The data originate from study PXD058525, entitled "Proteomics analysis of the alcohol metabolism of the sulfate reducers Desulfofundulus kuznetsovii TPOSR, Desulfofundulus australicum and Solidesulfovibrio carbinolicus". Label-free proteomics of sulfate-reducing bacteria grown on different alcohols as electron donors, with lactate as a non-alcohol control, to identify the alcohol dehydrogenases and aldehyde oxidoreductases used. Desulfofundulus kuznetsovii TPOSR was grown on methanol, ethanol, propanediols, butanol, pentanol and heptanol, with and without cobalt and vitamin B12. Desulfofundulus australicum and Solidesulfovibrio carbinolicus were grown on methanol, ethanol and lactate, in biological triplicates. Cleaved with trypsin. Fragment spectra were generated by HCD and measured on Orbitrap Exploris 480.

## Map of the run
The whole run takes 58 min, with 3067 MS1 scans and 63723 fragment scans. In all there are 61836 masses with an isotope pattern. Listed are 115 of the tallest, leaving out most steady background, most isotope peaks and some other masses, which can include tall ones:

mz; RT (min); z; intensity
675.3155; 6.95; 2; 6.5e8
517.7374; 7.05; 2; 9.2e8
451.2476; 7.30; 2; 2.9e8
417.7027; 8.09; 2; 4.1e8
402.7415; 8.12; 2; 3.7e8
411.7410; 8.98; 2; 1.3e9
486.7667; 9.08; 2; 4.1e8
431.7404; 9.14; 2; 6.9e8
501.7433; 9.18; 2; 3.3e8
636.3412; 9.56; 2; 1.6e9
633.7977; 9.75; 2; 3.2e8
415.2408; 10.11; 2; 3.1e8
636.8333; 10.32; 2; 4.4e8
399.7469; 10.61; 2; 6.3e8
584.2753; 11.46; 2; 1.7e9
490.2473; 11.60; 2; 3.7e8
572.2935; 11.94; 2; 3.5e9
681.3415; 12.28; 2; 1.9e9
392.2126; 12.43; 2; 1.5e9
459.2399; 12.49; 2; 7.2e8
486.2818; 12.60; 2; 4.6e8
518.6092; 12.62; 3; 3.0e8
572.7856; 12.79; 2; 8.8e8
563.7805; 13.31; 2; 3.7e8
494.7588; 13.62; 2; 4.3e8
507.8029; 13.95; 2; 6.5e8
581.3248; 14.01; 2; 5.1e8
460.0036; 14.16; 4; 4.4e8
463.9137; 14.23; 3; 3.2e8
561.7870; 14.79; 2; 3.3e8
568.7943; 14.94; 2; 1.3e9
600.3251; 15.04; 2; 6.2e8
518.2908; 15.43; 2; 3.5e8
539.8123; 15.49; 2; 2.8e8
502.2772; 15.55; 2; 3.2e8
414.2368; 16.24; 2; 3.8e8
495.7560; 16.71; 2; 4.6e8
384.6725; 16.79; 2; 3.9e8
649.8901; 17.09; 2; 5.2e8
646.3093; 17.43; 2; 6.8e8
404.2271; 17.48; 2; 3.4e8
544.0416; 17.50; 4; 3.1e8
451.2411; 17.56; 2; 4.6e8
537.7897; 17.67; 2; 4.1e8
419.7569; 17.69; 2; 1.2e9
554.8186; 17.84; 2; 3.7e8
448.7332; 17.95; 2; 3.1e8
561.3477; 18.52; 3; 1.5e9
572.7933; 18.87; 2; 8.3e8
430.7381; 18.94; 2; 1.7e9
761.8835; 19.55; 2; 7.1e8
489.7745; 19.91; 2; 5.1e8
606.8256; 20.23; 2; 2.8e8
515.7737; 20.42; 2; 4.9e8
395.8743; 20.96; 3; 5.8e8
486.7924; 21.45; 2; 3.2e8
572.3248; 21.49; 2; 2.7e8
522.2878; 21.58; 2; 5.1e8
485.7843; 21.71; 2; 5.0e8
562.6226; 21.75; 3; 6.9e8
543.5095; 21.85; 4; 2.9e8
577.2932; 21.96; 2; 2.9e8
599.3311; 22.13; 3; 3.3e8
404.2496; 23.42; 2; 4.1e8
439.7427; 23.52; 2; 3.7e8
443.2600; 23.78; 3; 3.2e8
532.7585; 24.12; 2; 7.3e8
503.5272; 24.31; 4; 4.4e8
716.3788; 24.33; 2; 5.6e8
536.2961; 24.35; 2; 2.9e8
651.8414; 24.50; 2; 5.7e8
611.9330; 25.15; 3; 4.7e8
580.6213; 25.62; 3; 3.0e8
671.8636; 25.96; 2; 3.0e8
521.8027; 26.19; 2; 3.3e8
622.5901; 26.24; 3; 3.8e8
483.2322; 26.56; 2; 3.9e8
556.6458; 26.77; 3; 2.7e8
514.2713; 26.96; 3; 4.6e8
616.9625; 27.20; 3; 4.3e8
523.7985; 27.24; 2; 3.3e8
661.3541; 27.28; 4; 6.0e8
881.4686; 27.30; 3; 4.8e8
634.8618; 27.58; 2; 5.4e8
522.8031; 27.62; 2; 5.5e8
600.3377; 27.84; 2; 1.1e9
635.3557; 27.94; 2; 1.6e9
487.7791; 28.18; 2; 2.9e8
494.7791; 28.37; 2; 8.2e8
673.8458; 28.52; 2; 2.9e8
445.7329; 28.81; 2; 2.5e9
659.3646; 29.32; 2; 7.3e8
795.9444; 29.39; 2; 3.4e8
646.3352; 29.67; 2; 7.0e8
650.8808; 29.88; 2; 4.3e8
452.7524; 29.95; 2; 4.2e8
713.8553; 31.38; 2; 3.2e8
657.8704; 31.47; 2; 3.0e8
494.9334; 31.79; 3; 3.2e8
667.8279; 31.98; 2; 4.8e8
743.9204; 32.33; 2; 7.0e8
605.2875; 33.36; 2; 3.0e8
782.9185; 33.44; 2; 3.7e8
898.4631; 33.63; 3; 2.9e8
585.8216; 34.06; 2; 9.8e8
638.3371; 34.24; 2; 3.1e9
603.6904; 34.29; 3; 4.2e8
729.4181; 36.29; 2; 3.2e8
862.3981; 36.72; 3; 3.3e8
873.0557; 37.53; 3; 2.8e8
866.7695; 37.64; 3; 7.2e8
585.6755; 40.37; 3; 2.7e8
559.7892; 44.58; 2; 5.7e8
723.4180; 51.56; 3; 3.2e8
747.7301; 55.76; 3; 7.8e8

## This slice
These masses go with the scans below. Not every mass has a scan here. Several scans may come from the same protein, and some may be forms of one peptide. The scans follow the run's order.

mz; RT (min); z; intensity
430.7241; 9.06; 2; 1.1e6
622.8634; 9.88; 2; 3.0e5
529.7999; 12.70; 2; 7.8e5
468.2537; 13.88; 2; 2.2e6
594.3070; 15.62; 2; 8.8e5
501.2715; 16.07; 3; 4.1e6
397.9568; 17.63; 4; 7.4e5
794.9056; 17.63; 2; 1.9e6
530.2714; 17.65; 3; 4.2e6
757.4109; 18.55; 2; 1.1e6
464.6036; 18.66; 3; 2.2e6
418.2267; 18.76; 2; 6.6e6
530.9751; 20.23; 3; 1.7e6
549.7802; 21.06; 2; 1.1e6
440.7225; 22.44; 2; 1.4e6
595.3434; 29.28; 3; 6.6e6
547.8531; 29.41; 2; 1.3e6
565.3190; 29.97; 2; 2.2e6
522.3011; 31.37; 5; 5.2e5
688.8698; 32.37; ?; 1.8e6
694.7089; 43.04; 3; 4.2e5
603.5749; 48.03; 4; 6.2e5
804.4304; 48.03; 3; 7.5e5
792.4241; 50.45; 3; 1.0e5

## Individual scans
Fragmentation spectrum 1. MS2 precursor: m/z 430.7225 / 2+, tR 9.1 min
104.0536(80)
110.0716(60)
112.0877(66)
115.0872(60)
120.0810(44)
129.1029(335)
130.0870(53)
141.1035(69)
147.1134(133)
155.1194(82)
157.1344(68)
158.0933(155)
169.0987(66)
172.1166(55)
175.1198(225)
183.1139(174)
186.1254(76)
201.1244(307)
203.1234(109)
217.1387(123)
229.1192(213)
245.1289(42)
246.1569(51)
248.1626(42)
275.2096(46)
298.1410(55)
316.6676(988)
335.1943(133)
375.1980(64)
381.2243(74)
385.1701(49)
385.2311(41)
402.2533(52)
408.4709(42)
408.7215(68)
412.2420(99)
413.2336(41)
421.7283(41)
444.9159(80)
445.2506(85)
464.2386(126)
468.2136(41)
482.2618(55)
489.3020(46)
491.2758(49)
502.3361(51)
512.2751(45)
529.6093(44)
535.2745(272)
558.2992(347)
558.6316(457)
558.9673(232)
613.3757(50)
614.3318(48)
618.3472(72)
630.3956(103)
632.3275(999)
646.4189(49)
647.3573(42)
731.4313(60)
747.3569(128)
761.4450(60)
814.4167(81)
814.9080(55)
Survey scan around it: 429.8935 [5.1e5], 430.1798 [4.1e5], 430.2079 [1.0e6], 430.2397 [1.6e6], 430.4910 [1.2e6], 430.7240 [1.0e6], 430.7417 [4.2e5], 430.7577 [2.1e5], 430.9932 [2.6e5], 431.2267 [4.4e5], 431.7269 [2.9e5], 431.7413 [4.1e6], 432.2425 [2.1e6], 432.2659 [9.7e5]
Explained peaks:
ion	m/z
y1 +K	147.1134
y2 +T	248.1626
y3 +S	335.1943
y4 +E	464.2386
y5 +A	535.2745
y6 +P	632.3275
y6²⁺	316.6676
y7 +D	747.3569
b2 +LD	229.1192
y1-H2O	129.1029
y1-NH3	130.0870
a2	201.1244
internal-PA-CO	141.1035
internal-PA	169.0987
internal-PAE	298.1410
Possible sequences: {"LDPAESTK": "high"}
Protein: Efflux transporter periplasmic adaptor subunit (C3Y92_12565, A0A4P6HLE2, Solidesulfovibrio carbinolicus)

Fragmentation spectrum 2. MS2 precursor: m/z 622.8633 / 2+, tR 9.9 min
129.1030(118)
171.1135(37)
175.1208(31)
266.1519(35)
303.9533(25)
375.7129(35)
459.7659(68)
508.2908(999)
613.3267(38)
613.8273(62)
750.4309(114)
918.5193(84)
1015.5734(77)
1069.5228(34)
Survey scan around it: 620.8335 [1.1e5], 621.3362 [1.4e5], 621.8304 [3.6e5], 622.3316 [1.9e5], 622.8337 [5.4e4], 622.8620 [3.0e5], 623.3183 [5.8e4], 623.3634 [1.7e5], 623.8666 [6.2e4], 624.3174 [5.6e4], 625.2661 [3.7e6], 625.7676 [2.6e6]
Explained peaks:
ion	m/z
y1 +R	175.1208
y8	750.4309
y10 +PA	918.5193
y10²⁺	459.7659
y11 +P	1015.5734
y11²⁺	508.2908
internal-PPA	266.1519
Possible sequences: {"KTPPAPAPAAAPR": "fairly high"}
Protein: Sel1 repeat family protein (C3Y92_06720, A0A4P6HKC2, Solidesulfovibrio carbinolicus)

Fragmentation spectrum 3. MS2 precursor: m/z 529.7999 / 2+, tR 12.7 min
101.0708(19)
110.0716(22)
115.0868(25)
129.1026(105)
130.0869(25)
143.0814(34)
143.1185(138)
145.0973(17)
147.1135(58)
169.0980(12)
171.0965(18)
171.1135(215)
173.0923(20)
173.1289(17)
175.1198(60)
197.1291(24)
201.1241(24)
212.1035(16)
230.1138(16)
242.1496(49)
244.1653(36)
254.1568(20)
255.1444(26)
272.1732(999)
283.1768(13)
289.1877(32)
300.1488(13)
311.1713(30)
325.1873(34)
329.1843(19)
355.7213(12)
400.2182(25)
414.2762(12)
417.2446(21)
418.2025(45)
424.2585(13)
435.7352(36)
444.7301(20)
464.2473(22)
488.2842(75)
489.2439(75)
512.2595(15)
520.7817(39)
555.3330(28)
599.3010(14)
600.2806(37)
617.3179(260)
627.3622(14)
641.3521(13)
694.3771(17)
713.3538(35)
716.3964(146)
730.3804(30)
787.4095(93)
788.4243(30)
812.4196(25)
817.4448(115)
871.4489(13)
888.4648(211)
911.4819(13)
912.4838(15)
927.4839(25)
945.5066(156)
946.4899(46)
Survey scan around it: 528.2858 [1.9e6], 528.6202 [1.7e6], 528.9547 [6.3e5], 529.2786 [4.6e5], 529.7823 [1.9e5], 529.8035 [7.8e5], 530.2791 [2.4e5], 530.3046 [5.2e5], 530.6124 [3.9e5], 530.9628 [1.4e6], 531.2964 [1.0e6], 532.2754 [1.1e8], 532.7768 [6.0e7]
Explained peaks:
ion	m/z
y1 +K	147.1135
y3 +AA	289.1877
y4 +Q	417.2446
y5 +A	488.2842
y7 +VE	716.3964
y8 +T	817.4448
y10 +GA	945.5066
b2 +LG	171.1135
b3 +A	242.1496
b10	912.4838
y1-H2O	129.1026
y1-NH3	130.0869
y2-NH3	201.1241
y4-NH3	400.2182
y9-NH3	871.4489
y9-H2O²⁺	435.7352
y10-H2O	927.4839
y10-H2O²⁺	464.2473
b4-H2O	325.1873
b5-H2O	424.2585
a2	143.1185
internal-AA-CO	115.0868
internal-AA	143.0814
internal-AT-CO	145.0973
internal-AT	173.0923
internal-GAT-H2O	212.1035
internal-GAT	230.1138
internal-GATV	329.1843
immonium Q	101.0708
Possible sequences: {"LGATVEAQAAK": "high"}
Protein: Uncharacterized protein (C3Y92_08860, A0A4P6I0Q9, Solidesulfovibrio carbinolicus)

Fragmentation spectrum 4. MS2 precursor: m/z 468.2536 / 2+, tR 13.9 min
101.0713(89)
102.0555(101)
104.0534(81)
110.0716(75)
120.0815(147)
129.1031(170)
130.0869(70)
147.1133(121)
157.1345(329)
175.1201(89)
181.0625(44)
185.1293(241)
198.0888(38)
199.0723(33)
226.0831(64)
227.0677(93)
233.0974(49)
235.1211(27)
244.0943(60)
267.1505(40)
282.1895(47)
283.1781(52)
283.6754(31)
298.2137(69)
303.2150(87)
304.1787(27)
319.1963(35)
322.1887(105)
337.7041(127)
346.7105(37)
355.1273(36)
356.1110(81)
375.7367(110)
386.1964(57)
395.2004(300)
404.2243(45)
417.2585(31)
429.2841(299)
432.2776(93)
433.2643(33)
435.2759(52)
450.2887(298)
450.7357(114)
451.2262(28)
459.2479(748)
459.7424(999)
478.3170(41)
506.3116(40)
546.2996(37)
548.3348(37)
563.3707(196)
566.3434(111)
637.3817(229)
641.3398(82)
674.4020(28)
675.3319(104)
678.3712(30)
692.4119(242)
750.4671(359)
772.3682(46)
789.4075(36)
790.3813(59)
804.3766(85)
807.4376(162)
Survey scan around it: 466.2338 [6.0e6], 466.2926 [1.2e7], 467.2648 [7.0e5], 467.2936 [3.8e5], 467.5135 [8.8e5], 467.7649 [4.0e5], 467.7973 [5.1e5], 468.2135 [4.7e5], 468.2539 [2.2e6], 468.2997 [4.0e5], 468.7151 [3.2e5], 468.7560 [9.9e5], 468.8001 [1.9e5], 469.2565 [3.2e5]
Explained peaks:
ion	m/z
y1 +K	147.1133
y2 +R	303.2150
y3 +F	450.2887
y4 +L	563.3707
y4²⁺	282.1895
y5 +E	692.4119
y5²⁺	346.7105
y6 +D	807.4376
y6²⁺	404.2243
b2 +QD	244.0943
b6²⁺	395.2004
y1-H2O	129.1031
y1-NH3	130.0869
y3-H2O	432.2776
y3-NH3	433.2643
y5-H2O	674.4020
y5-H2O²⁺	337.7041
b2-H2O	226.0831
b2-NH3	227.0677
b3-H2O	355.1273
b3-NH3	356.1110
b6-NH3	772.3682
b6-H2O²⁺	386.1964
a1	101.0713
prec-H2O²⁺	459.2479
prec-NH3²⁺	459.7424
internal-FR	304.1787
immonium E	102.0555
immonium F	120.0815
Possible sequences: {"QDELFRK": "high"}
Protein: Efflux transporter periplasmic adaptor subunit (C3Y92_12565, A0A4P6HLE2, Solidesulfovibrio carbinolicus)

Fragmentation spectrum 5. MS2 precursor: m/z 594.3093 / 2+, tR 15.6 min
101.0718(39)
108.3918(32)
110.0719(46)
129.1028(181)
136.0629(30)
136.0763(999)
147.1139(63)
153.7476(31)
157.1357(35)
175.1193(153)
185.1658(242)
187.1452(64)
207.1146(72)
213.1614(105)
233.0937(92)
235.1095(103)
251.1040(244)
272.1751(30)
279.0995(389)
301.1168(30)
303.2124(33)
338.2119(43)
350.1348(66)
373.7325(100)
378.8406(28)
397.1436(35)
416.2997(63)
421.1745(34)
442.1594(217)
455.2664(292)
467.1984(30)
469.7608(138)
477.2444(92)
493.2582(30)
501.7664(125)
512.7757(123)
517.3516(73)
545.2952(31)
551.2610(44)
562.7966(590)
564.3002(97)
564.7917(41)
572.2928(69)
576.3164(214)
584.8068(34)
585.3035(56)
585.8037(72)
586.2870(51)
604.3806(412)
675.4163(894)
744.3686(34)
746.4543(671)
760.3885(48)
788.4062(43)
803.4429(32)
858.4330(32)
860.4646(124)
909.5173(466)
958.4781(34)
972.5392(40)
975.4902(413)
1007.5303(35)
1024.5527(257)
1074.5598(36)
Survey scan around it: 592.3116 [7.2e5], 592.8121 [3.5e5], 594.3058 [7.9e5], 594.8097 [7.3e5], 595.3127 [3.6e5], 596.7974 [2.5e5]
Explained peaks:
ion	m/z
y1 +R	175.1193
y2 +K	303.2124
y3 +L	416.2997
y4 +T	517.3516
y5 +S	604.3806
y6 +A	675.4163
y6²⁺	338.2119
y7 +A	746.4543
y7²⁺	373.7325
y8 +Y	909.5173
y8²⁺	455.2664
y9 +D	1024.5527
y9²⁺	512.7757
b2 +YD	279.0995
b3 +Y	442.1594
y9-NH3	1007.5303
a2	251.1040
prec-H2O²⁺	585.3035
internal-YA-CO	207.1146
internal-YA	235.1095
internal-DYA	350.1348
internal-DYAA	421.1745
immonium Y	136.0763
prec-H2O²⁺ M+1	585.8037
Possible sequences: {"YDYAASTLKR": "high"}
Protein: Efflux transporter periplasmic adaptor subunit (C3Y92_12565, A0A4P6HLE2, Solidesulfovibrio carbinolicus)
Probably co-isolated: LVDGQVVTSGGR, charge 2, m/z 594.33; its peaks: b2 213.1614, y5 477.2444, y8 803.4429, y9 860.4646, y10 975.4902, y11 1074.5598

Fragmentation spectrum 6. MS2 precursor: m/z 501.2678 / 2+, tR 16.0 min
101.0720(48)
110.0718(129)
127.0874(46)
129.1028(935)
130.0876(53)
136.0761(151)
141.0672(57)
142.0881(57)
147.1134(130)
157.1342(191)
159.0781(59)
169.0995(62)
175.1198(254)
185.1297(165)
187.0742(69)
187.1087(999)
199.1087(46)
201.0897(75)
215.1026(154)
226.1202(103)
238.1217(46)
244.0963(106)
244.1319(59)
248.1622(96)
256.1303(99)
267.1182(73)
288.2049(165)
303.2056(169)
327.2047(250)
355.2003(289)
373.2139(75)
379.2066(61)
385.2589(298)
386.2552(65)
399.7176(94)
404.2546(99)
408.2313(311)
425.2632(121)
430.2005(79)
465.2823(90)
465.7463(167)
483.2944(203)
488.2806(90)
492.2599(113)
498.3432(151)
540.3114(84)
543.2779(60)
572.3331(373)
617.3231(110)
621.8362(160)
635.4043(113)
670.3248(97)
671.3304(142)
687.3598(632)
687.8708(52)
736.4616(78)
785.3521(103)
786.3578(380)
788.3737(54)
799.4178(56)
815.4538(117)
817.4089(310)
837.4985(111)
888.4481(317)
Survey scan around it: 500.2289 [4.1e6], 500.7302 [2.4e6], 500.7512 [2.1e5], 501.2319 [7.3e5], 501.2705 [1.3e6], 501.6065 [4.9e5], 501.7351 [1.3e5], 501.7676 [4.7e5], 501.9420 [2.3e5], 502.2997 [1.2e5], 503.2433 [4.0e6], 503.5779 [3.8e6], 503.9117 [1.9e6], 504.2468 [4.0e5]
Explained peaks:
ion	m/z
y1 +R	175.1198
y2 +L	288.2049
y4 +AE	488.2806
y5 +E	617.3231
y7 +EA	817.4089
y8 +A	888.4481
b2 +IA	185.1297
y6-NH3	671.3304
a2	157.1342
prec-H2O²⁺	492.2599
Possible sequences: {"IAEAEAELR": "high"}
Protein: Efflux transporter periplasmic adaptor subunit (C3Y92_12565, A0A4P6HLE2, Solidesulfovibrio carbinolicus)
Probably co-isolated: KMYGGQTTHLPLR, charge 3, m/z 501.27; its peaks: y3 385.2589, y4 498.3432, y5 635.4043, y7 837.4985

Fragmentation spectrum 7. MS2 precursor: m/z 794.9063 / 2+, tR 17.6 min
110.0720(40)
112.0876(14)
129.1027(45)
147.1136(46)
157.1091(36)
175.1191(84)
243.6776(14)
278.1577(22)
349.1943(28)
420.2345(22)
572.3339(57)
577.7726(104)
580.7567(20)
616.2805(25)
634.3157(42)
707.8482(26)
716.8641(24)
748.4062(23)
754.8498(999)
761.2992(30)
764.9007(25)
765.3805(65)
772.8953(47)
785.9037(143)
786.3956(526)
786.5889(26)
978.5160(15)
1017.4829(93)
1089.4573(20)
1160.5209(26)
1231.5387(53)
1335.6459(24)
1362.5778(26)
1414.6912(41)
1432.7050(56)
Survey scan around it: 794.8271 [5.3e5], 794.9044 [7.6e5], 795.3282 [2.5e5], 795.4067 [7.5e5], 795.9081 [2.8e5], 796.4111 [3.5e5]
Explained peaks:
ion	m/z
y1 +R	175.1191
y4 +HLF	572.3339
y11	1335.6459
y12 +P	1432.7050
y12²⁺	716.8641
b9	1017.4829
b10²⁺ +H	577.7726
b11²⁺ +L	634.3157
b12 +F	1414.6912
b12²⁺	707.8482
y1-H2O	157.1091
prec-H2O²⁺	785.9037
prec-NH3²⁺	786.3956
immonium H	110.0720
immonium R-NH3	112.0876
Possible sequences: {"RPGNYQATEHLFR": "high"}
Protein: MBL fold metallo-hydrolase (C3Y92_04225, A0A4P6HKR1, Solidesulfovibrio carbinolicus)

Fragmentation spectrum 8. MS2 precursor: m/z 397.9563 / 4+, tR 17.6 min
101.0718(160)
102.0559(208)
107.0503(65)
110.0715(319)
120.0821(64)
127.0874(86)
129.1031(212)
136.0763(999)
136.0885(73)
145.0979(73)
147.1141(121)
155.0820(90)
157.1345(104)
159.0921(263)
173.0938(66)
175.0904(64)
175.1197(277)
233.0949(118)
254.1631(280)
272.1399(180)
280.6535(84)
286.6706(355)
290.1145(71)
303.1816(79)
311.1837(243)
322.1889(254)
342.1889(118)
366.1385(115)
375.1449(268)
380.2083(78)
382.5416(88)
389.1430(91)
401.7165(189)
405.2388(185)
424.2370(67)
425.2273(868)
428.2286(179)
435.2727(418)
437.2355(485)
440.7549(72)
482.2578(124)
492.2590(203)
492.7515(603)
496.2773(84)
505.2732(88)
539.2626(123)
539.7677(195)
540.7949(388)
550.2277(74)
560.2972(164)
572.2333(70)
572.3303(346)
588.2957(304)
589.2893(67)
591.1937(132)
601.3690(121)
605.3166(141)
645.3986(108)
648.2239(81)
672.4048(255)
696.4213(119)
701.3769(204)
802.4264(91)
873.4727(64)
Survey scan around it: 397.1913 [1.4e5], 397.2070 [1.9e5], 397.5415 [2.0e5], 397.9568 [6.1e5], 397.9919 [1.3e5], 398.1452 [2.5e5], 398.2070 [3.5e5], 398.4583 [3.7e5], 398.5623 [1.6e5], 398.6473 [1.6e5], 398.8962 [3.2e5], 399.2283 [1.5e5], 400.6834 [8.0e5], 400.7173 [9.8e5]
Explained peaks:
ion	m/z
y1 +R	175.1197
y2 +F	322.1889
y3 +L	435.2727
y4 +H	572.3303
y4²⁺	286.6706
y5 +E	701.3769
y6 +T	802.4264
y6²⁺	401.7165
y7 +A	873.4727
y7²⁺	437.2355
b2 +RP	254.1631
b3 +G	311.1837
b4 +N	425.2273
b5 +Y	588.2957
y5-H2O²⁺	342.1889
y7-H2O²⁺	428.2286
y8-H2O²⁺	492.2590
y8-NH3²⁺	492.7515
a5	560.2972
internal-PG-CO	127.0874
internal-AT-CO	145.0979
internal-PG	155.0820
internal-AT	173.0938
immonium Q	101.0718
immonium E	102.0559
immonium H	110.0715
immonium F	120.0821
immonium Y	136.0763
Possible sequences: {"RPGNYQATEHLFR": "high"}
Protein: MBL fold metallo-hydrolase (C3Y92_04225, A0A4P6HKR1, Solidesulfovibrio carbinolicus)

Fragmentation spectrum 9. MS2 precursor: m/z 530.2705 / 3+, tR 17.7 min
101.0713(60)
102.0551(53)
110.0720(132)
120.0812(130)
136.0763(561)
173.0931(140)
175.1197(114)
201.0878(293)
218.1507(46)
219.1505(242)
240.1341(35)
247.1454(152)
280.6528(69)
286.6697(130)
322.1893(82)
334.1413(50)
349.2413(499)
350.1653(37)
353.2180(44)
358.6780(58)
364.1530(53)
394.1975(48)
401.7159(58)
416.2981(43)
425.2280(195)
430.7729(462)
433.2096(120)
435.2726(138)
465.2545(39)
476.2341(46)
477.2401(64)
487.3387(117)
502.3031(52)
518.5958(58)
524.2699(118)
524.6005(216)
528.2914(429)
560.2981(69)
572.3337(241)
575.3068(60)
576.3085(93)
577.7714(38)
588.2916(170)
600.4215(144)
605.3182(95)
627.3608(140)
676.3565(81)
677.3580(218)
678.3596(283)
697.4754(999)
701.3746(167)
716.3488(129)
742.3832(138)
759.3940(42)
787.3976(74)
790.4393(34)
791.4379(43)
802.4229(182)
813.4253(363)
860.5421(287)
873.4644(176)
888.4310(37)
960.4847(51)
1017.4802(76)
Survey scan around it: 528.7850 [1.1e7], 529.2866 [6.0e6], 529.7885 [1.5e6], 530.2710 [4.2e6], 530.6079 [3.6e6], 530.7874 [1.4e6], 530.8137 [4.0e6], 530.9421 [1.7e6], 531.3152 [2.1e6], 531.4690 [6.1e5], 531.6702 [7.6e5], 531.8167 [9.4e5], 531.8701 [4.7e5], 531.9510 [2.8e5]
The same neutral mass as scan 8, in a different charge state and at about the same time. Recurring here: scan 8's y2, y3, y4, y4²⁺, y5, y6, y6²⁺ and y7.
Explained peaks:
ion	m/z
y1 +R	175.1197
y2 +F	322.1893
y3 +L	435.2726
y4 +H	572.3337
y4²⁺	286.6697
y5 +E	701.3746
y6 +T	802.4229
y6²⁺	401.7159
y7 +A	873.4644
b4	425.2280
b5 +Y	588.2916
b6 +Q	716.3488
b6²⁺	358.6780
b7²⁺ +A	394.1975
b8 +T	888.4310
b9 +E	1017.4802
b10²⁺ +H	577.7714
b6-NH3²⁺	350.1653
a5	560.2981
prec-H2O³⁺	524.2699
prec-NH3³⁺	524.6005
immonium Q	101.0713
immonium E	102.0551
immonium H	110.0720
immonium F	120.0812
immonium Y	136.0763
Possible sequences: {"RPGNYQATEHLFR": "fairly high"}
Protein: MBL fold metallo-hydrolase (C3Y92_04225, A0A4P6HKR1, Solidesulfovibrio carbinolicus)
Probably co-isolated: AEYPLAIKR, charge 2, m/z 530.81; its peaks: b2 201.0878, b3 364.1530, y3 416.2981, y4 487.3387, y5 600.4215, y6 697.4754, y7 860.5421

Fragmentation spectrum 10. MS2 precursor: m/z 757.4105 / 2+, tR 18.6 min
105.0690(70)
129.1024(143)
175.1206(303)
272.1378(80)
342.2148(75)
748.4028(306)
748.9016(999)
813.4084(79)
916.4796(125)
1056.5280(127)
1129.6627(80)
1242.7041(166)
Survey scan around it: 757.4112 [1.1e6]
Explained peaks:
ion	m/z
y1 +R	175.1206
y8	916.4796
y11 +NLV	1242.7041
b2 +RD	272.1378
b7	813.4084
b9 +NE	1056.5280
y3-NH3	342.2148
prec-H2O²⁺	748.4028
prec-NH3²⁺	748.9016
Possible sequences: {"RDNLVSQNEVLAR": "fairly high"}
Protein: Efflux transporter periplasmic adaptor subunit (C3Y92_12565, A0A4P6HLE2, Solidesulfovibrio carbinolicus)

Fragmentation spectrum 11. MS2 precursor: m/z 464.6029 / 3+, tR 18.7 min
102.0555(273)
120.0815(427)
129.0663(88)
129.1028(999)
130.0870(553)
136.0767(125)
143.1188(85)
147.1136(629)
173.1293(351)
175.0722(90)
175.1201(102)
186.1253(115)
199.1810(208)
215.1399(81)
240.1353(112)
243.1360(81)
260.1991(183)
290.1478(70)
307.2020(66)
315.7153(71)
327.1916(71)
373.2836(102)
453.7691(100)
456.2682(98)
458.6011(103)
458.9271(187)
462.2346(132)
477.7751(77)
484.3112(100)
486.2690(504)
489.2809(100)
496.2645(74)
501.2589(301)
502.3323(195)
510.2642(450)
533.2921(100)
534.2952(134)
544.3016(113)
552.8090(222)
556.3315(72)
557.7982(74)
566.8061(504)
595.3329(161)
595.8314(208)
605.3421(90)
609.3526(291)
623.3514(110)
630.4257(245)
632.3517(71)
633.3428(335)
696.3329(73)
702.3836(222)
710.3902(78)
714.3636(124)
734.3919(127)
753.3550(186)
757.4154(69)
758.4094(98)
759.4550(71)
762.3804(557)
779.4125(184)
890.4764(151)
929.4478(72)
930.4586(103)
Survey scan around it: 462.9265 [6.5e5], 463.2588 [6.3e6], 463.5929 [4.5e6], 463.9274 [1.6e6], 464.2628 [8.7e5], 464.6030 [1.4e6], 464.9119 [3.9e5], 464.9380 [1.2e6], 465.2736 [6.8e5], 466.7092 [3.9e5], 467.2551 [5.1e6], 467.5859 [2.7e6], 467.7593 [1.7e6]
Explained peaks:
ion	m/z
y1 +K	147.1136
y2 +I	260.1991
y3 +L	373.2836
y4 +E	502.3323
y5 +K	630.4257
y5²⁺	315.7153
y6 +E	759.4550
y7²⁺ +F	453.7691
b4	486.2690
b5 +F	633.3428
b6 +E	762.3804
b7 +K	890.4764
b8²⁺ +E	510.2642
b9²⁺ +L	566.8061
b10²⁺ +I	623.3514
y1-H2O	129.1028
y1-NH3	130.0870
y4-H2O	484.3112
y5-NH3²⁺	307.2020
b8-H2O²⁺	501.2589
b9-H2O²⁺	557.7982
a5	605.3421
a6	734.3919
prec-H2O³⁺	458.6011
prec-NH3³⁺	458.9271
internal-EL-CO	215.1399
internal-EL	243.1360
immonium E	102.0555
immonium F	120.0815
Possible sequences: {"VRTEFEKELIK": "high"}
Protein: Efflux transporter periplasmic adaptor subunit (C3Y92_12565, A0A4P6HLE2, Solidesulfovibrio carbinolicus)

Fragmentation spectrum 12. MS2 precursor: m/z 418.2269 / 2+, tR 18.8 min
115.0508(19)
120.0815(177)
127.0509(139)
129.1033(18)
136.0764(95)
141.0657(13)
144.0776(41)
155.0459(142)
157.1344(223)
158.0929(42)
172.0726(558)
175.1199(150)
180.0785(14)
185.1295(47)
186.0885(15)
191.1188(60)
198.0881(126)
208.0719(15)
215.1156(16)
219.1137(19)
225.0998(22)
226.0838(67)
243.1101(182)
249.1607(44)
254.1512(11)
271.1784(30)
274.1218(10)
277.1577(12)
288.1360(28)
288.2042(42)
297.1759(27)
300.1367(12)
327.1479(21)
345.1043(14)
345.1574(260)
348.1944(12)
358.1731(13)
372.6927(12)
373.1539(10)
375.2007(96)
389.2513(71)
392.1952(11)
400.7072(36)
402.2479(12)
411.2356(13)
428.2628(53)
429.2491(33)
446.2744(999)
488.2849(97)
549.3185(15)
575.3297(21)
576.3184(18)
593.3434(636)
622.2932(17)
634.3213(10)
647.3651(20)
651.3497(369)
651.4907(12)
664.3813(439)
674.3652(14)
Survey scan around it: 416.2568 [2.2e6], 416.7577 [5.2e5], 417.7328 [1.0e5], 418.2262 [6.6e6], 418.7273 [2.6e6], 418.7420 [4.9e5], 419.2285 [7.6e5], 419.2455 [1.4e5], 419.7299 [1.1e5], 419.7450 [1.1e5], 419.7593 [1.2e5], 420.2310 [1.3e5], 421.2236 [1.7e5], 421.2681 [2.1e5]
Explained peaks:
ion	m/z
y1 +R	175.1199
y2 +L	288.2042
y3 +T	389.2513
y4 +G	446.2744
y5 +F	593.3434
y5²⁺	297.1759
y6 +A	664.3813
b2 +GN	172.0726
b3 +A	243.1101
y1-NH3	158.0929
y2-NH3	271.1784
y4-H2O	428.2628
y4-NH3	429.2491
y5-H2O	575.3297
y5-NH3	576.3184
b2-NH3	155.0459
b3-H2O	225.0998
b3-NH3	226.0838
b4-NH3	373.1539
a2	144.0776
a3	215.1156
internal-NA	186.0885
internal-AF-CO	191.1188
internal-AF	219.1137
immonium F	120.0815
Possible sequences: {"GNAFGTLR": "high"}
Protein: Uncharacterized protein (C3Y92_08860, A0A4P6I0Q9, Solidesulfovibrio carbinolicus)
Probably co-isolated: AIYLAER, charge 2, m/z 418.24; its peaks: b2 185.1295, b3 348.1944, y3 375.2007, y4 488.2849, y5 651.3497

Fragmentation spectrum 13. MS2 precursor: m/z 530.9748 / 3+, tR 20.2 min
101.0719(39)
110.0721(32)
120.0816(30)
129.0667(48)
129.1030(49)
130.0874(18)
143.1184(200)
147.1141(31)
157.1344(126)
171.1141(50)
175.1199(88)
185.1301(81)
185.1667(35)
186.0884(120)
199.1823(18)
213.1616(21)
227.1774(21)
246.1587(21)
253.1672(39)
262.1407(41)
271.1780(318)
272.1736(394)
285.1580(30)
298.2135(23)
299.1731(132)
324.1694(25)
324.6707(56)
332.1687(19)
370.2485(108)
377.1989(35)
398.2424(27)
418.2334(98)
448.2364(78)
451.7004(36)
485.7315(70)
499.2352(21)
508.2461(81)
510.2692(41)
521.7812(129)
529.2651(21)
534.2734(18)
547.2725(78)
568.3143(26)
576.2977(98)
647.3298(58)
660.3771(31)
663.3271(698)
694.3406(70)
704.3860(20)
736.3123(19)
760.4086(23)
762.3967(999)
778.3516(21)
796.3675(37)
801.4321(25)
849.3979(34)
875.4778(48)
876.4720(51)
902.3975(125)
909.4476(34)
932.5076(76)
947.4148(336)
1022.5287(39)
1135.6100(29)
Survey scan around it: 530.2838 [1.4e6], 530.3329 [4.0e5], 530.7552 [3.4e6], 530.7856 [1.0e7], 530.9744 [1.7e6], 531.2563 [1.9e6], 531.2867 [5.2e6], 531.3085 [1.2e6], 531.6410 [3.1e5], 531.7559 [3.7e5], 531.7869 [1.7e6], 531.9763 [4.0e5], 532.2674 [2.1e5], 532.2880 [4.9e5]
Explained peaks:
ion	m/z
y1 +R	175.1199
y2 +P	272.1736
y7	801.4321
y9²⁺ +HE	534.2734
b2 +AL	185.1301
b3 +I	298.2135
b12²⁺	660.3771
a2	157.1344
immonium Q	101.0719
immonium H	110.0721
Possible sequences: {"ALILLHEAQSKDPR": "fairly high"}
Protein: N-acetylmuramoyl-L-alanine amidase (C3Y92_10425, A0A4P6I1G1, Solidesulfovibrio carbinolicus)
Probably co-isolated: GAGIVSQAMAR, charge 2, m/z 530.79; its peaks: b2 129.0667, b3 186.0884, y2 246.1587, b4 299.1731, y3 377.1989, b5 398.2424, y4 448.2364, y5 576.2977, y6 663.3271, y7 762.3967, y9 932.5076

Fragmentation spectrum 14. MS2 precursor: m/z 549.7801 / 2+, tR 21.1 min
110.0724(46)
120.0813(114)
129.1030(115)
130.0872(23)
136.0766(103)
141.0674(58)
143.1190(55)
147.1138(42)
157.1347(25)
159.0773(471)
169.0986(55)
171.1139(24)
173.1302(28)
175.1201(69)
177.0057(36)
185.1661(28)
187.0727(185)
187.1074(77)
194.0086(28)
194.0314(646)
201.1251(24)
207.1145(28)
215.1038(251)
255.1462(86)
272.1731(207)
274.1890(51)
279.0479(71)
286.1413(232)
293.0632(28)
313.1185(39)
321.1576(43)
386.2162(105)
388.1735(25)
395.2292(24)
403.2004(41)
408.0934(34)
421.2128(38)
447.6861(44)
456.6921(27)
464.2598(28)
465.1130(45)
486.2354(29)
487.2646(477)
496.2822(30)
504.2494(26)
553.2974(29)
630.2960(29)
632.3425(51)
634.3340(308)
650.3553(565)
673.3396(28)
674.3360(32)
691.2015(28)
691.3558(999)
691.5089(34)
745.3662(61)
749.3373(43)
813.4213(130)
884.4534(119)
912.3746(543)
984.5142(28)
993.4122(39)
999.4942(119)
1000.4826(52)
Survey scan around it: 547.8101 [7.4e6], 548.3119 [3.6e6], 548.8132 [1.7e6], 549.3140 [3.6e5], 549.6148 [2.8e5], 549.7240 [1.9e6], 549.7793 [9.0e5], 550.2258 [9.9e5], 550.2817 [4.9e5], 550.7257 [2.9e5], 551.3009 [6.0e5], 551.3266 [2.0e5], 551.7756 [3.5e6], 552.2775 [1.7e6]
Explained peaks:
ion	m/z
y1 +K	147.1138
y3 +TF	395.2292
y4 +T	496.2822
y5 +G	553.2974
y6 +P	650.3553
y7 +Y	813.4213
y8 +A	884.4534
y9 +D	999.4942
b2 +VD	215.1038
b3 +A	286.1413
y1-H2O	129.1030
y1-NH3	130.0872
y6-H2O	632.3425
a2	187.1074
internal-PGTTF	504.2494
immonium F	120.0813
immonium Y	136.0766
Possible sequences: {"VDAYPGTTFK": "high"}
Protein: Efflux transporter periplasmic adaptor subunit (C3Y92_12565, A0A4P6HLE2, Solidesulfovibrio carbinolicus)

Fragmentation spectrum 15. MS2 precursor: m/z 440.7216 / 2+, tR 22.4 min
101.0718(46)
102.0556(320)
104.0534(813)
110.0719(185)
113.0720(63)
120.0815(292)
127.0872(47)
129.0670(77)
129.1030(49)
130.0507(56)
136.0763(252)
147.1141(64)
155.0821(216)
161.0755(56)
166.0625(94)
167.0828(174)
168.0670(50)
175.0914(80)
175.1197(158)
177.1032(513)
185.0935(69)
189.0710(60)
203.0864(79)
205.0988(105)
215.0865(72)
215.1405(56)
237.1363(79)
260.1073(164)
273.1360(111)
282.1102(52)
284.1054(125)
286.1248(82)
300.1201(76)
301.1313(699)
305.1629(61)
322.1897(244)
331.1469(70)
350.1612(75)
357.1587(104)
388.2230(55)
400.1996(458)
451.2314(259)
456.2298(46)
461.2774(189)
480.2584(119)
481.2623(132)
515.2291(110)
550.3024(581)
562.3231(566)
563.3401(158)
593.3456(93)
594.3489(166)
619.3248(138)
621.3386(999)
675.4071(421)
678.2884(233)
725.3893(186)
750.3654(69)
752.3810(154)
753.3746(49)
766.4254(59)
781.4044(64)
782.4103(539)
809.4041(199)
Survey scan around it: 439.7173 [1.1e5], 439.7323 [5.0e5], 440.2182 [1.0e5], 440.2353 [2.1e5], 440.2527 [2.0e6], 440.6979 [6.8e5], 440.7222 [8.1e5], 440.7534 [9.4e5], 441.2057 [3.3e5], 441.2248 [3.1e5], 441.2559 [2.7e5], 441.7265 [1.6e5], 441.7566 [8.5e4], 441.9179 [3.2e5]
Explained peaks:
ion	m/z
y1 +R	175.1197
y2 +F	322.1897
y3 +E	451.2314
y4 +V	550.3024
y5 +A	621.3386
y6 +M	752.3810
y7 +G	809.4041
b2 +AG	129.0670
b3 +M	260.1073
b4 +A	331.1469
y2-NH3	305.1629
a2	101.0718
immonium E	102.0556
immonium M	104.0534
immonium F	120.0815
Possible sequences: {"AGMAVEFR": "high"}
Protein: Efflux transporter periplasmic adaptor subunit (C3Y92_12565, A0A4P6HLE2, Solidesulfovibrio carbinolicus)

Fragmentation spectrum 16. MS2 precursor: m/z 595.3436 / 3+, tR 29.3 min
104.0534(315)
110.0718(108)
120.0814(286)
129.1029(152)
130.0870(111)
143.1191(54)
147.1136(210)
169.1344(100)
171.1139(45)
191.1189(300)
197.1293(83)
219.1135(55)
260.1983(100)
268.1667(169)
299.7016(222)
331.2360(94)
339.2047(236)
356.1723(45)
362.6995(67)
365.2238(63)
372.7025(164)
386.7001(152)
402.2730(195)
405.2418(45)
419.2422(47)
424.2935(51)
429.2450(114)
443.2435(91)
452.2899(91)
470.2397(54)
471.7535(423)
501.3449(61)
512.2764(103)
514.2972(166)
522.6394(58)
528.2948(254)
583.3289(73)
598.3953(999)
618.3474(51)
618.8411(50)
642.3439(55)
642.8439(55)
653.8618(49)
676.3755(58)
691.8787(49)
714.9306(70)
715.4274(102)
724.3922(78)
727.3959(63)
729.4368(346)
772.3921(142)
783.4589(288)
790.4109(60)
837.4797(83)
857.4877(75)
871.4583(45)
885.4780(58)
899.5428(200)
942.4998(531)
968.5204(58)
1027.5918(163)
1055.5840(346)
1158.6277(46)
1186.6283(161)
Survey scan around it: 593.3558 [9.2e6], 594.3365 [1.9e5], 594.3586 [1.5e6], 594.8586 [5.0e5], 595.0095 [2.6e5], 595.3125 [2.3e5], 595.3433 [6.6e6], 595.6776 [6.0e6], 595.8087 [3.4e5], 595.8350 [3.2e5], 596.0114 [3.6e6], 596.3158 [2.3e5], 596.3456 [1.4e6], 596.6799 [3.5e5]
Explained peaks:
ion	m/z
y1 +K	147.1136
y2 +L	260.1983
y3 +A	331.2360
y4 +A	402.2730
y5 +V	501.3449
y6 +P	598.3953
y6²⁺	299.7016
y7 +M	729.4368
y7²⁺	365.2238
y9 +GI	899.5428
y13²⁺	714.9306
y14²⁺ +H	783.4589
y14³⁺	522.6394
b2 +AF	219.1135
b3 +H	356.1723
b4 +R	512.2764
b6 +PY	772.3921
b6²⁺	386.7001
b7 +L	885.4780
b7²⁺	443.2435
b8 +G	942.4998
b8²⁺	471.7535
b9 +I	1055.5840
b9²⁺	528.2948
b10 +M	1186.6283
b11²⁺ +P	642.3439
b12²⁺ +V	691.8787
b13²⁺ +A	727.3959
y1-H2O	129.1029
y1-NH3	130.0870
a2	191.1189
a7	857.4877
a9	1027.5918
a10	1158.6277
internal-LG-CO	143.1191
internal-PV-CO	169.1344
internal-LG	171.1139
internal-PV	197.1293
internal-PVA	268.1667
internal-PVAA	339.2047
internal-PVAAL	452.2899
immonium M	104.0534
immonium H	110.0718
immonium F	120.0814
b11²⁺ M+1	642.8439
y13²⁺ M+1	715.4274
Possible sequences: {"AFHRPYLGIMPVAALK": "high"}
Protein: Uncharacterized protein (C3Y92_08860, A0A4P6I0Q9, Solidesulfovibrio carbinolicus)

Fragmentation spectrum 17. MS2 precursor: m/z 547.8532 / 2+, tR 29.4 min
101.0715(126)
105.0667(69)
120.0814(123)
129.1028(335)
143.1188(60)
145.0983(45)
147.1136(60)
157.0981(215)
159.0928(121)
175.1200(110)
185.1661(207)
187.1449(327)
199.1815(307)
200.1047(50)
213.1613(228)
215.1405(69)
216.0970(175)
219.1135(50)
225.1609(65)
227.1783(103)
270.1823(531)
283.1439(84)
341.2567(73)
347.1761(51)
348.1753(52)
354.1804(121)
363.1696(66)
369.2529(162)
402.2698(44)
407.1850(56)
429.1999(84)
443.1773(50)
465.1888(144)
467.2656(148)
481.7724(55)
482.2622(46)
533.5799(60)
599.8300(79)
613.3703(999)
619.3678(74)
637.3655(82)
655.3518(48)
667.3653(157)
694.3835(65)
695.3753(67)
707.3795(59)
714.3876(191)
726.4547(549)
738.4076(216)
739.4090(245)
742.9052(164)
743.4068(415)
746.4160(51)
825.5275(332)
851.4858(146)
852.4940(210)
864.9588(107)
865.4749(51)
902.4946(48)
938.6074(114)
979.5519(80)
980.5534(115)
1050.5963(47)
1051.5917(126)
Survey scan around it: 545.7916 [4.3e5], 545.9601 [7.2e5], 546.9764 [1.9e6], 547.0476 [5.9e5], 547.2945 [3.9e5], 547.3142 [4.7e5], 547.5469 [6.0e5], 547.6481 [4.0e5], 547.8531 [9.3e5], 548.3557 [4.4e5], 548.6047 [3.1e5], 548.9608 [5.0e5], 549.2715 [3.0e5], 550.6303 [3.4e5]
Explained peaks:
ion	m/z
y1 +K	147.1136
y4 +AAL	402.2698
y6 +PN	613.3703
y7 +I	726.4547
y8 +V	825.5275
y9 +L	938.6074
b2 +GV	157.0981
b3 +L	270.1823
b4 +V	369.2529
a2	129.1028
a4	341.2567
internal-PNA	283.1439
internal-PNAA	354.1804
internal-PNAAL	467.2656
Possible sequences: {"GVLVIPNAALK": "high"}
Protein: Efflux transporter periplasmic adaptor subunit (C3Y92_12565, A0A4P6HLE2, Solidesulfovibrio carbinolicus)

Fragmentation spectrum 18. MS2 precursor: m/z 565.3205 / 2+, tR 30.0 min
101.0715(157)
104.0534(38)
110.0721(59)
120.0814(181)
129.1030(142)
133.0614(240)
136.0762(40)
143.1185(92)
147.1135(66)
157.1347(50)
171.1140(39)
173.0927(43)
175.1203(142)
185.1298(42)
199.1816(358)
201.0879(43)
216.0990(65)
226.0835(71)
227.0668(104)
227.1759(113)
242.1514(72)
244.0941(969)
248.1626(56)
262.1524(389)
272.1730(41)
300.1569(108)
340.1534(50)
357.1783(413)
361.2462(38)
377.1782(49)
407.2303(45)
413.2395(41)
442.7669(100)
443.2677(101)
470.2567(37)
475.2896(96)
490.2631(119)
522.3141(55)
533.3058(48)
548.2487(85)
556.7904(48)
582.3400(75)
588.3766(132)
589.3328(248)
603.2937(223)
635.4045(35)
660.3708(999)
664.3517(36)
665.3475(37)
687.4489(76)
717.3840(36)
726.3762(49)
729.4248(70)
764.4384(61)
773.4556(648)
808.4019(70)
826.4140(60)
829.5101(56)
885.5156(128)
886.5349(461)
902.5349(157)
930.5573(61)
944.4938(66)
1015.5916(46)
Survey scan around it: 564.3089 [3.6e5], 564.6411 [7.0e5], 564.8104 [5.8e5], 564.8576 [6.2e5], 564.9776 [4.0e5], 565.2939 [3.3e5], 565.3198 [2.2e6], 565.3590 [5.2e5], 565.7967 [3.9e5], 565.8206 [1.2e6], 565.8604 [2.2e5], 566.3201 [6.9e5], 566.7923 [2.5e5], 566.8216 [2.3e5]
Explained peaks:
ion	m/z
y1 +R	175.1203
y2 +S	262.1524
y3 +D	377.1782
y4 +I	490.2631
y5 +V	589.3328
y6 +A	660.3708
y7 +I	773.4556
y8 +L	886.5349
b2 +DQ	244.0941
b3 +L	357.1783
b2-H2O	226.0835
b2-NH3	227.0668
b3-NH3	340.1534
a2	216.0990
internal-AV-CO	143.1185
internal-IA-CO	157.1347
internal-AV	171.1140
internal-IA	185.1298
internal-QL	242.1514
immonium Q	101.0715
Possible sequences: {"DQLIAVIDSR": "high"}
Protein: Efflux transporter periplasmic adaptor subunit (C3Y92_12565, A0A4P6HLE2, Solidesulfovibrio carbinolicus)
Probably co-isolated: LLQSVINLTK, charge 2, m/z 564.86; its peaks: y1 147.1135, b2 227.1759, y2 248.1626, y3 361.2462, y4 475.2896, y5 588.3766, y8 902.5349

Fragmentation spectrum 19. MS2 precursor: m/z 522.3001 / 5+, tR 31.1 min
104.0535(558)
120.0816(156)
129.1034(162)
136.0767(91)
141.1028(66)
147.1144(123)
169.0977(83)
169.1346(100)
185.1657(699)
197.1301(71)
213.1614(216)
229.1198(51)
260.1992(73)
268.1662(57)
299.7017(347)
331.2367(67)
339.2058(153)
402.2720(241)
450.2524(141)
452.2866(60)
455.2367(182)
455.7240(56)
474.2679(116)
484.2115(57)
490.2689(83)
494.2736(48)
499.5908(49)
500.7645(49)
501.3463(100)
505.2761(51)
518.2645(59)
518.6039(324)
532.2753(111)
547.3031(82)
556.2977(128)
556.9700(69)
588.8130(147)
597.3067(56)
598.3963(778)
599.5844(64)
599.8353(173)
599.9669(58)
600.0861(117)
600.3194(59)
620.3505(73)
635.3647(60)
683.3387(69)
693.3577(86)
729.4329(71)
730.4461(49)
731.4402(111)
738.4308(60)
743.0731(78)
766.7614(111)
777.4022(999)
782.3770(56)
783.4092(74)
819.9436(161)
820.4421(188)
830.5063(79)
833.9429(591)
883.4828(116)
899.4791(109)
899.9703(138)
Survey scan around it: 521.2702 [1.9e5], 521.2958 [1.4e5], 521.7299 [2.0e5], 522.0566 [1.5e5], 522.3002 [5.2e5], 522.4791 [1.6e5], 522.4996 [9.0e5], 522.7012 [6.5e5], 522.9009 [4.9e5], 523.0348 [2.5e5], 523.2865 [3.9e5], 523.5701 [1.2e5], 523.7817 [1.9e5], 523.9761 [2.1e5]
Against scan 16, the neutral mass is about 823.46 Da heavier. The peaks in common include scan 16's y1, y2, y3, y4, y5, y6, y6²⁺ and y7. Moved by the same mass, divided by the ion's charge: scan 16's b8²⁺ to 883.4828 (b16²⁺ here).
Explained peaks:
ion	m/z
y1 +K	147.1144
y2 +L	260.1992
y3 +A	331.2367
y4 +A	402.2720
y5 +V	501.3463
y6 +P	598.3963
y6²⁺	299.7017
y7 +M	729.4329
y20³⁺	743.0731
y21³⁺ +A	766.7614
b2 +LV	213.1614
b16²⁺	883.4828
y1-H2O	129.1034
a2	185.1657
internal-VPA	268.1662
internal-PVAA	339.2058
internal-PAEAD	484.2115
immonium M	104.0535
immonium F	120.0816
immonium Y	136.0767
Possible sequences: {"LVPAEADKAFHRPYLGIMPVAALK": "fairly high"}
Protein: Uncharacterized protein (C3Y92_08860, A0A4P6I0Q9, Solidesulfovibrio carbinolicus)

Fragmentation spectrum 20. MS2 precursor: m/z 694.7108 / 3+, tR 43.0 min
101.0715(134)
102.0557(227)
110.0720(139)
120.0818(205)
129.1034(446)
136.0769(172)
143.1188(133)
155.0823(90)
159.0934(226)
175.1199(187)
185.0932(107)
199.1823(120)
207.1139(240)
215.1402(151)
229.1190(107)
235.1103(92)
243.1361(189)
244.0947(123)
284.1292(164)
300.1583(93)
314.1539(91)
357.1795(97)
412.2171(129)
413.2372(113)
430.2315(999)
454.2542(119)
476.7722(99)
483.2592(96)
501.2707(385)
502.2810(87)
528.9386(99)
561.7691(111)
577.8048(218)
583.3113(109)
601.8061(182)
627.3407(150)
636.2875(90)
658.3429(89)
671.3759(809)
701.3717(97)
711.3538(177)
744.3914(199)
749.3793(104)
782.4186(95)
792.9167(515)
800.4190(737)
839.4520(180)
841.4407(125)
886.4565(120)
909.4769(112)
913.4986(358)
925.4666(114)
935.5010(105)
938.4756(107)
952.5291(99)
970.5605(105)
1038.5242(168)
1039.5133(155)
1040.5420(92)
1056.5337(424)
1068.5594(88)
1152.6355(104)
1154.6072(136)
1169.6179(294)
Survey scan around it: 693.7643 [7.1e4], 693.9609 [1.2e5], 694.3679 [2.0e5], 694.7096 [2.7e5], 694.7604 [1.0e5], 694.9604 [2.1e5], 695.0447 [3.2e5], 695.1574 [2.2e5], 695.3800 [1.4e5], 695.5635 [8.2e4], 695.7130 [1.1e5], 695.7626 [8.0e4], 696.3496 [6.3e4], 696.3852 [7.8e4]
Explained peaks:
ion	m/z
y4	430.2315
y5 +A	501.2707
y7 +GL	671.3759
y8 +E	800.4190
y9 +L	913.4986
b4	413.2372
b10	1056.5337
b11 +I	1169.6179
y1-H2O	129.1034
y4-H2O	412.2171
y5-H2O	483.2592
y8-H2O	782.4186
b9-H2O	909.4769
b10-H2O	1038.5242
b10-NH3	1039.5133
a2	143.1188
internal-PG	155.0823
internal-LE-CO	215.1402
internal-LE	243.1361
internal-NE	244.0947
internal-GLE	300.1583
internal-LNE	357.1795
immonium E	102.0557
Possible sequences: {"LGLEGLNETEILEGLAPGEK": "fairly high"}
Protein: Efflux transporter periplasmic adaptor subunit (C3Y92_12565, A0A4P6HLE2, Solidesulfovibrio carbinolicus)

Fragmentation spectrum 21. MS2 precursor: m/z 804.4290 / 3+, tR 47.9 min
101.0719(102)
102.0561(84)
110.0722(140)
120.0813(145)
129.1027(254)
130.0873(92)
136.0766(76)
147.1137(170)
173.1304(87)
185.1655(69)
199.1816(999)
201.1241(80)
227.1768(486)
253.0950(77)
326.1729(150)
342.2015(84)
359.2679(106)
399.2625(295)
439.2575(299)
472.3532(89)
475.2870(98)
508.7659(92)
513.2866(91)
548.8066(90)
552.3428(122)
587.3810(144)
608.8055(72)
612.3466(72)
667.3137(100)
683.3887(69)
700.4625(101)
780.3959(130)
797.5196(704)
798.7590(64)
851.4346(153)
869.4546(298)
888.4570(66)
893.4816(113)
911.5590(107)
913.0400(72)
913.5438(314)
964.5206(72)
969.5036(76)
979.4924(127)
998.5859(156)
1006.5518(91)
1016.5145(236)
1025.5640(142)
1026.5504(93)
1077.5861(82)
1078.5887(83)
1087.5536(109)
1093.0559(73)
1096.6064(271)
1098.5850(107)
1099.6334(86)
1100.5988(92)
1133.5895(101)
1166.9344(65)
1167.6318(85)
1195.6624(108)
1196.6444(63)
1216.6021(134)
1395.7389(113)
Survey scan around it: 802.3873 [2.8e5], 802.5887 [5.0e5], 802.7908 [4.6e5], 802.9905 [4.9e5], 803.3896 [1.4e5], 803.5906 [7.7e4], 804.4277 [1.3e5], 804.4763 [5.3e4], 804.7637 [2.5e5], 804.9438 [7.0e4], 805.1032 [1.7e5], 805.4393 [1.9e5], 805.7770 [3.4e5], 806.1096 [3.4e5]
Explained peaks:
ion	m/z
y1 +K	147.1137
y5	475.2870
y6 +H	612.3466
y7 +A	683.3887
y7²⁺	342.2015
y9 +GE	869.4546
y10 +F	1016.5145
y10²⁺	508.7659
y11 +A	1087.5536
y12 +E	1216.6021
y12²⁺	608.8055
y21²⁺	1093.0559
b2 +LL	227.1768
b9	1025.5640
b9²⁺	513.2866
b10 +A	1096.6064
b10²⁺	548.8066
b11 +V	1195.6624
b13 +EA	1395.7389
y1-H2O	129.1027
y1-NH3	130.0873
y2-NH3	201.1241
y9-H2O	851.4346
b10-H2O	1078.5887
a2	199.1816
prec-NH3³⁺	798.7590
immonium E	102.0561
immonium H	110.0722
immonium F	120.0813
Possible sequences: {"LLELDRVADAVEAFGEAHGLSAK": "high"}
Protein: ATP-binding protein (C3Y92_08850, A0A4P6HJP0, Solidesulfovibrio carbinolicus)

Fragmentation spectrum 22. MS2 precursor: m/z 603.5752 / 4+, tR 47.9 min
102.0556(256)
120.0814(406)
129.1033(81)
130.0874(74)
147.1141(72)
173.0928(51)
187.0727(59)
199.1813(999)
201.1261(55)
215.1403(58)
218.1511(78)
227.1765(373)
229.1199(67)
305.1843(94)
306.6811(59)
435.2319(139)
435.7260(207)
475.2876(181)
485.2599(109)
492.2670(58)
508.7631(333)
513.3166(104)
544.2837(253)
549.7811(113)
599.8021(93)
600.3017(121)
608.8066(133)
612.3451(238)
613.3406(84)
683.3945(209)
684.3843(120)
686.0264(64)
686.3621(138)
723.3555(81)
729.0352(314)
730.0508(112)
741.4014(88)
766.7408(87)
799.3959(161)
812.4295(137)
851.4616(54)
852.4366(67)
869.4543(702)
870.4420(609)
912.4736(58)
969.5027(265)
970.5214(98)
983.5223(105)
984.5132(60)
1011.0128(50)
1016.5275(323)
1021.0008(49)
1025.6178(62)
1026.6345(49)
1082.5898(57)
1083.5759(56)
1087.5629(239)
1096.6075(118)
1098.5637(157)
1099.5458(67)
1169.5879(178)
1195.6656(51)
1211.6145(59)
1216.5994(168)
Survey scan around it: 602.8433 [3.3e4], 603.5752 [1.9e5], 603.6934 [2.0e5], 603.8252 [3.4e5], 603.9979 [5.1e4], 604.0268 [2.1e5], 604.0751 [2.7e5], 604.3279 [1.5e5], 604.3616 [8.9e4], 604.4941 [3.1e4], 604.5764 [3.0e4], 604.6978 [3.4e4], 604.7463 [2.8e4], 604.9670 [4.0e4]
The same neutral mass as scan 21, at another charge and at about the same time. Shared peaks include scan 21's y6, y7, y9, y10, y10²⁺, y11, y12 and y12²⁺.
Explained peaks:
ion	m/z
y1 +K	147.1141
y2 +A	218.1511
y3 +S	305.1843
y5 +GL	475.2876
y6 +H	612.3451
y6²⁺	306.6811
y7 +A	683.3945
y8 +E	812.4295
y9 +G	869.4543
y9²⁺	435.2319
y10 +F	1016.5275
y10²⁺	508.7631
y11 +A	1087.5629
y11²⁺	544.2837
y12 +E	1216.5994
y12²⁺	608.8066
y20³⁺	686.0264
y21³⁺ +E	729.0352
y22³⁺ +L	766.7408
b2 +LL	227.1765
b10	1096.6075
b11 +V	1195.6656
y1-H2O	129.1033
y1-NH3	130.0874
y2-NH3	201.1261
y9-NH3	852.4366
y12-H2O²⁺	599.8021
y12-NH3²⁺	600.3017
a2	199.1813
internal-AD	187.0727
internal-LD	229.1199
immonium E	102.0556
immonium F	120.0814
y20³⁺ M+1	686.3621
Possible sequences: {"LLELDRVADAVEAFGEAHGLSAK": "high"}
Protein: ATP-binding protein (C3Y92_08850, A0A4P6HJP0, Solidesulfovibrio carbinolicus)

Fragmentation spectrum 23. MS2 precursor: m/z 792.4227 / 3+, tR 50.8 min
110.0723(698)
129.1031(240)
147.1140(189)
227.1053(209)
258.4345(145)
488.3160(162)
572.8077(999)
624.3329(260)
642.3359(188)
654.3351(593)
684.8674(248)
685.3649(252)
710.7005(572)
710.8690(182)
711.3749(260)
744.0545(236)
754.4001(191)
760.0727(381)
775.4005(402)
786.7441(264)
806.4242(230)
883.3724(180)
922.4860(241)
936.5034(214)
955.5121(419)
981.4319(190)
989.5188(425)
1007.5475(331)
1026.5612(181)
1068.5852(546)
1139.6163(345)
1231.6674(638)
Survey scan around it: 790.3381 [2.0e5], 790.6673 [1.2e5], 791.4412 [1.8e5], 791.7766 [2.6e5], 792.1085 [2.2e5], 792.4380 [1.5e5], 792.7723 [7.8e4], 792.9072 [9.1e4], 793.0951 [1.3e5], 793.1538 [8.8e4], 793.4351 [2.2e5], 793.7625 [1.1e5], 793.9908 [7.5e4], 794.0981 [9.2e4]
Explained peaks: no ion series assigned
Possible sequences: no reliable match

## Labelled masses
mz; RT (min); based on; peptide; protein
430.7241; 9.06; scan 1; LDPAESTK; Efflux transporter periplasmic adaptor subunit (A0A4P6HLE2)
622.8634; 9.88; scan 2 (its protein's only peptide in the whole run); KTPPAPAPAAAPR; Sel1 repeat family protein (A0A4P6HKC2) (rests on one peptide)
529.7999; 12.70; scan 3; LGATVEAQAAK; Uncharacterized protein (A0A4P6I0Q9)
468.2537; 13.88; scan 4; QDELFRK; Efflux transporter periplasmic adaptor subunit (A0A4P6HLE2)
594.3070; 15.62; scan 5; YDYAASTLKR; Efflux transporter periplasmic adaptor subunit (A0A4P6HLE2)
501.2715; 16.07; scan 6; IAEAEAELR; Efflux transporter periplasmic adaptor subunit (A0A4P6HLE2)
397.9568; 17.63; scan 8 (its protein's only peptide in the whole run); RPGNYQATEHLFR; MBL fold metallo-hydrolase (A0A4P6HKR1) (rests on one peptide)
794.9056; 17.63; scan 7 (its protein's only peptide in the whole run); RPGNYQATEHLFR; MBL fold metallo-hydrolase (A0A4P6HKR1) (rests on one peptide)
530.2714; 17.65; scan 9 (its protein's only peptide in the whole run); RPGNYQATEHLFR; MBL fold metallo-hydrolase (A0A4P6HKR1) (rests on one peptide)
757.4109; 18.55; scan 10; RDNLVSQNEVLAR; Efflux transporter periplasmic adaptor subunit (A0A4P6HLE2)
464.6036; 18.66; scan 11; VRTEFEKELIK; Efflux transporter periplasmic adaptor subunit (A0A4P6HLE2)
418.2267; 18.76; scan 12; GNAFGTLR; Uncharacterized protein (A0A4P6I0Q9)
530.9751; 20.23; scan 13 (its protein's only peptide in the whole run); ALILLHEAQSKDPR; N-acetylmuramoyl-L-alanine amidase (A0A4P6I1G1) (rests on one peptide)
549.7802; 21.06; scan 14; VDAYPGTTFK; Efflux transporter periplasmic adaptor subunit (A0A4P6HLE2)
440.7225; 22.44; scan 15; AGMAVEFR; Efflux transporter periplasmic adaptor subunit (A0A4P6HLE2)
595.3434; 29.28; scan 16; AFHRPYLGIMPVAALK; Uncharacterized protein (A0A4P6I0Q9)
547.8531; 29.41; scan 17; GVLVIPNAALK; Efflux transporter periplasmic adaptor subunit (A0A4P6HLE2)
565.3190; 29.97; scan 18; DQLIAVIDSR; Efflux transporter periplasmic adaptor subunit (A0A4P6HLE2)
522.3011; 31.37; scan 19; LVPAEADKAFHRPYLGIMPVAALK; Uncharacterized protein (A0A4P6I0Q9)
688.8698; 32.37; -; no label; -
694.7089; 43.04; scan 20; LGLEGLNETEILEGLAPGEK; Efflux transporter periplasmic adaptor subunit (A0A4P6HLE2)
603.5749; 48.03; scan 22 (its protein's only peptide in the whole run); LLELDRVADAVEAFGEAHGLSAK; ATP-binding protein (A0A4P6HJP0) (rests on one peptide)
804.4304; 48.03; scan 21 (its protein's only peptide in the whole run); LLELDRVADAVEAFGEAHGLSAK; ATP-binding protein (A0A4P6HJP0) (rests on one peptide)
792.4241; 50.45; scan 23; no label; -

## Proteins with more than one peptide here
- Scans 1, 4, 5, 6, 10, 11, 14, 15, 17, 18 and 20: 11 peptides of Efflux transporter periplasmic adaptor subunit (C3Y92_12565, A0A4P6HLE2, Solidesulfovibrio carbinolicus). These scans cover residues 86-95, 126-134, 140-156, 169-181, 188-198, 275-292, 317-324, 342-352 and 376-395 of its 422 residues.
- Scans 3, 12, 16 and 19: 4 peptides of Uncharacterized protein (C3Y92_08860, A0A4P6I0Q9, Solidesulfovibrio carbinolicus). These scans cover residues 43-77 and 129-136 of its 215 residues.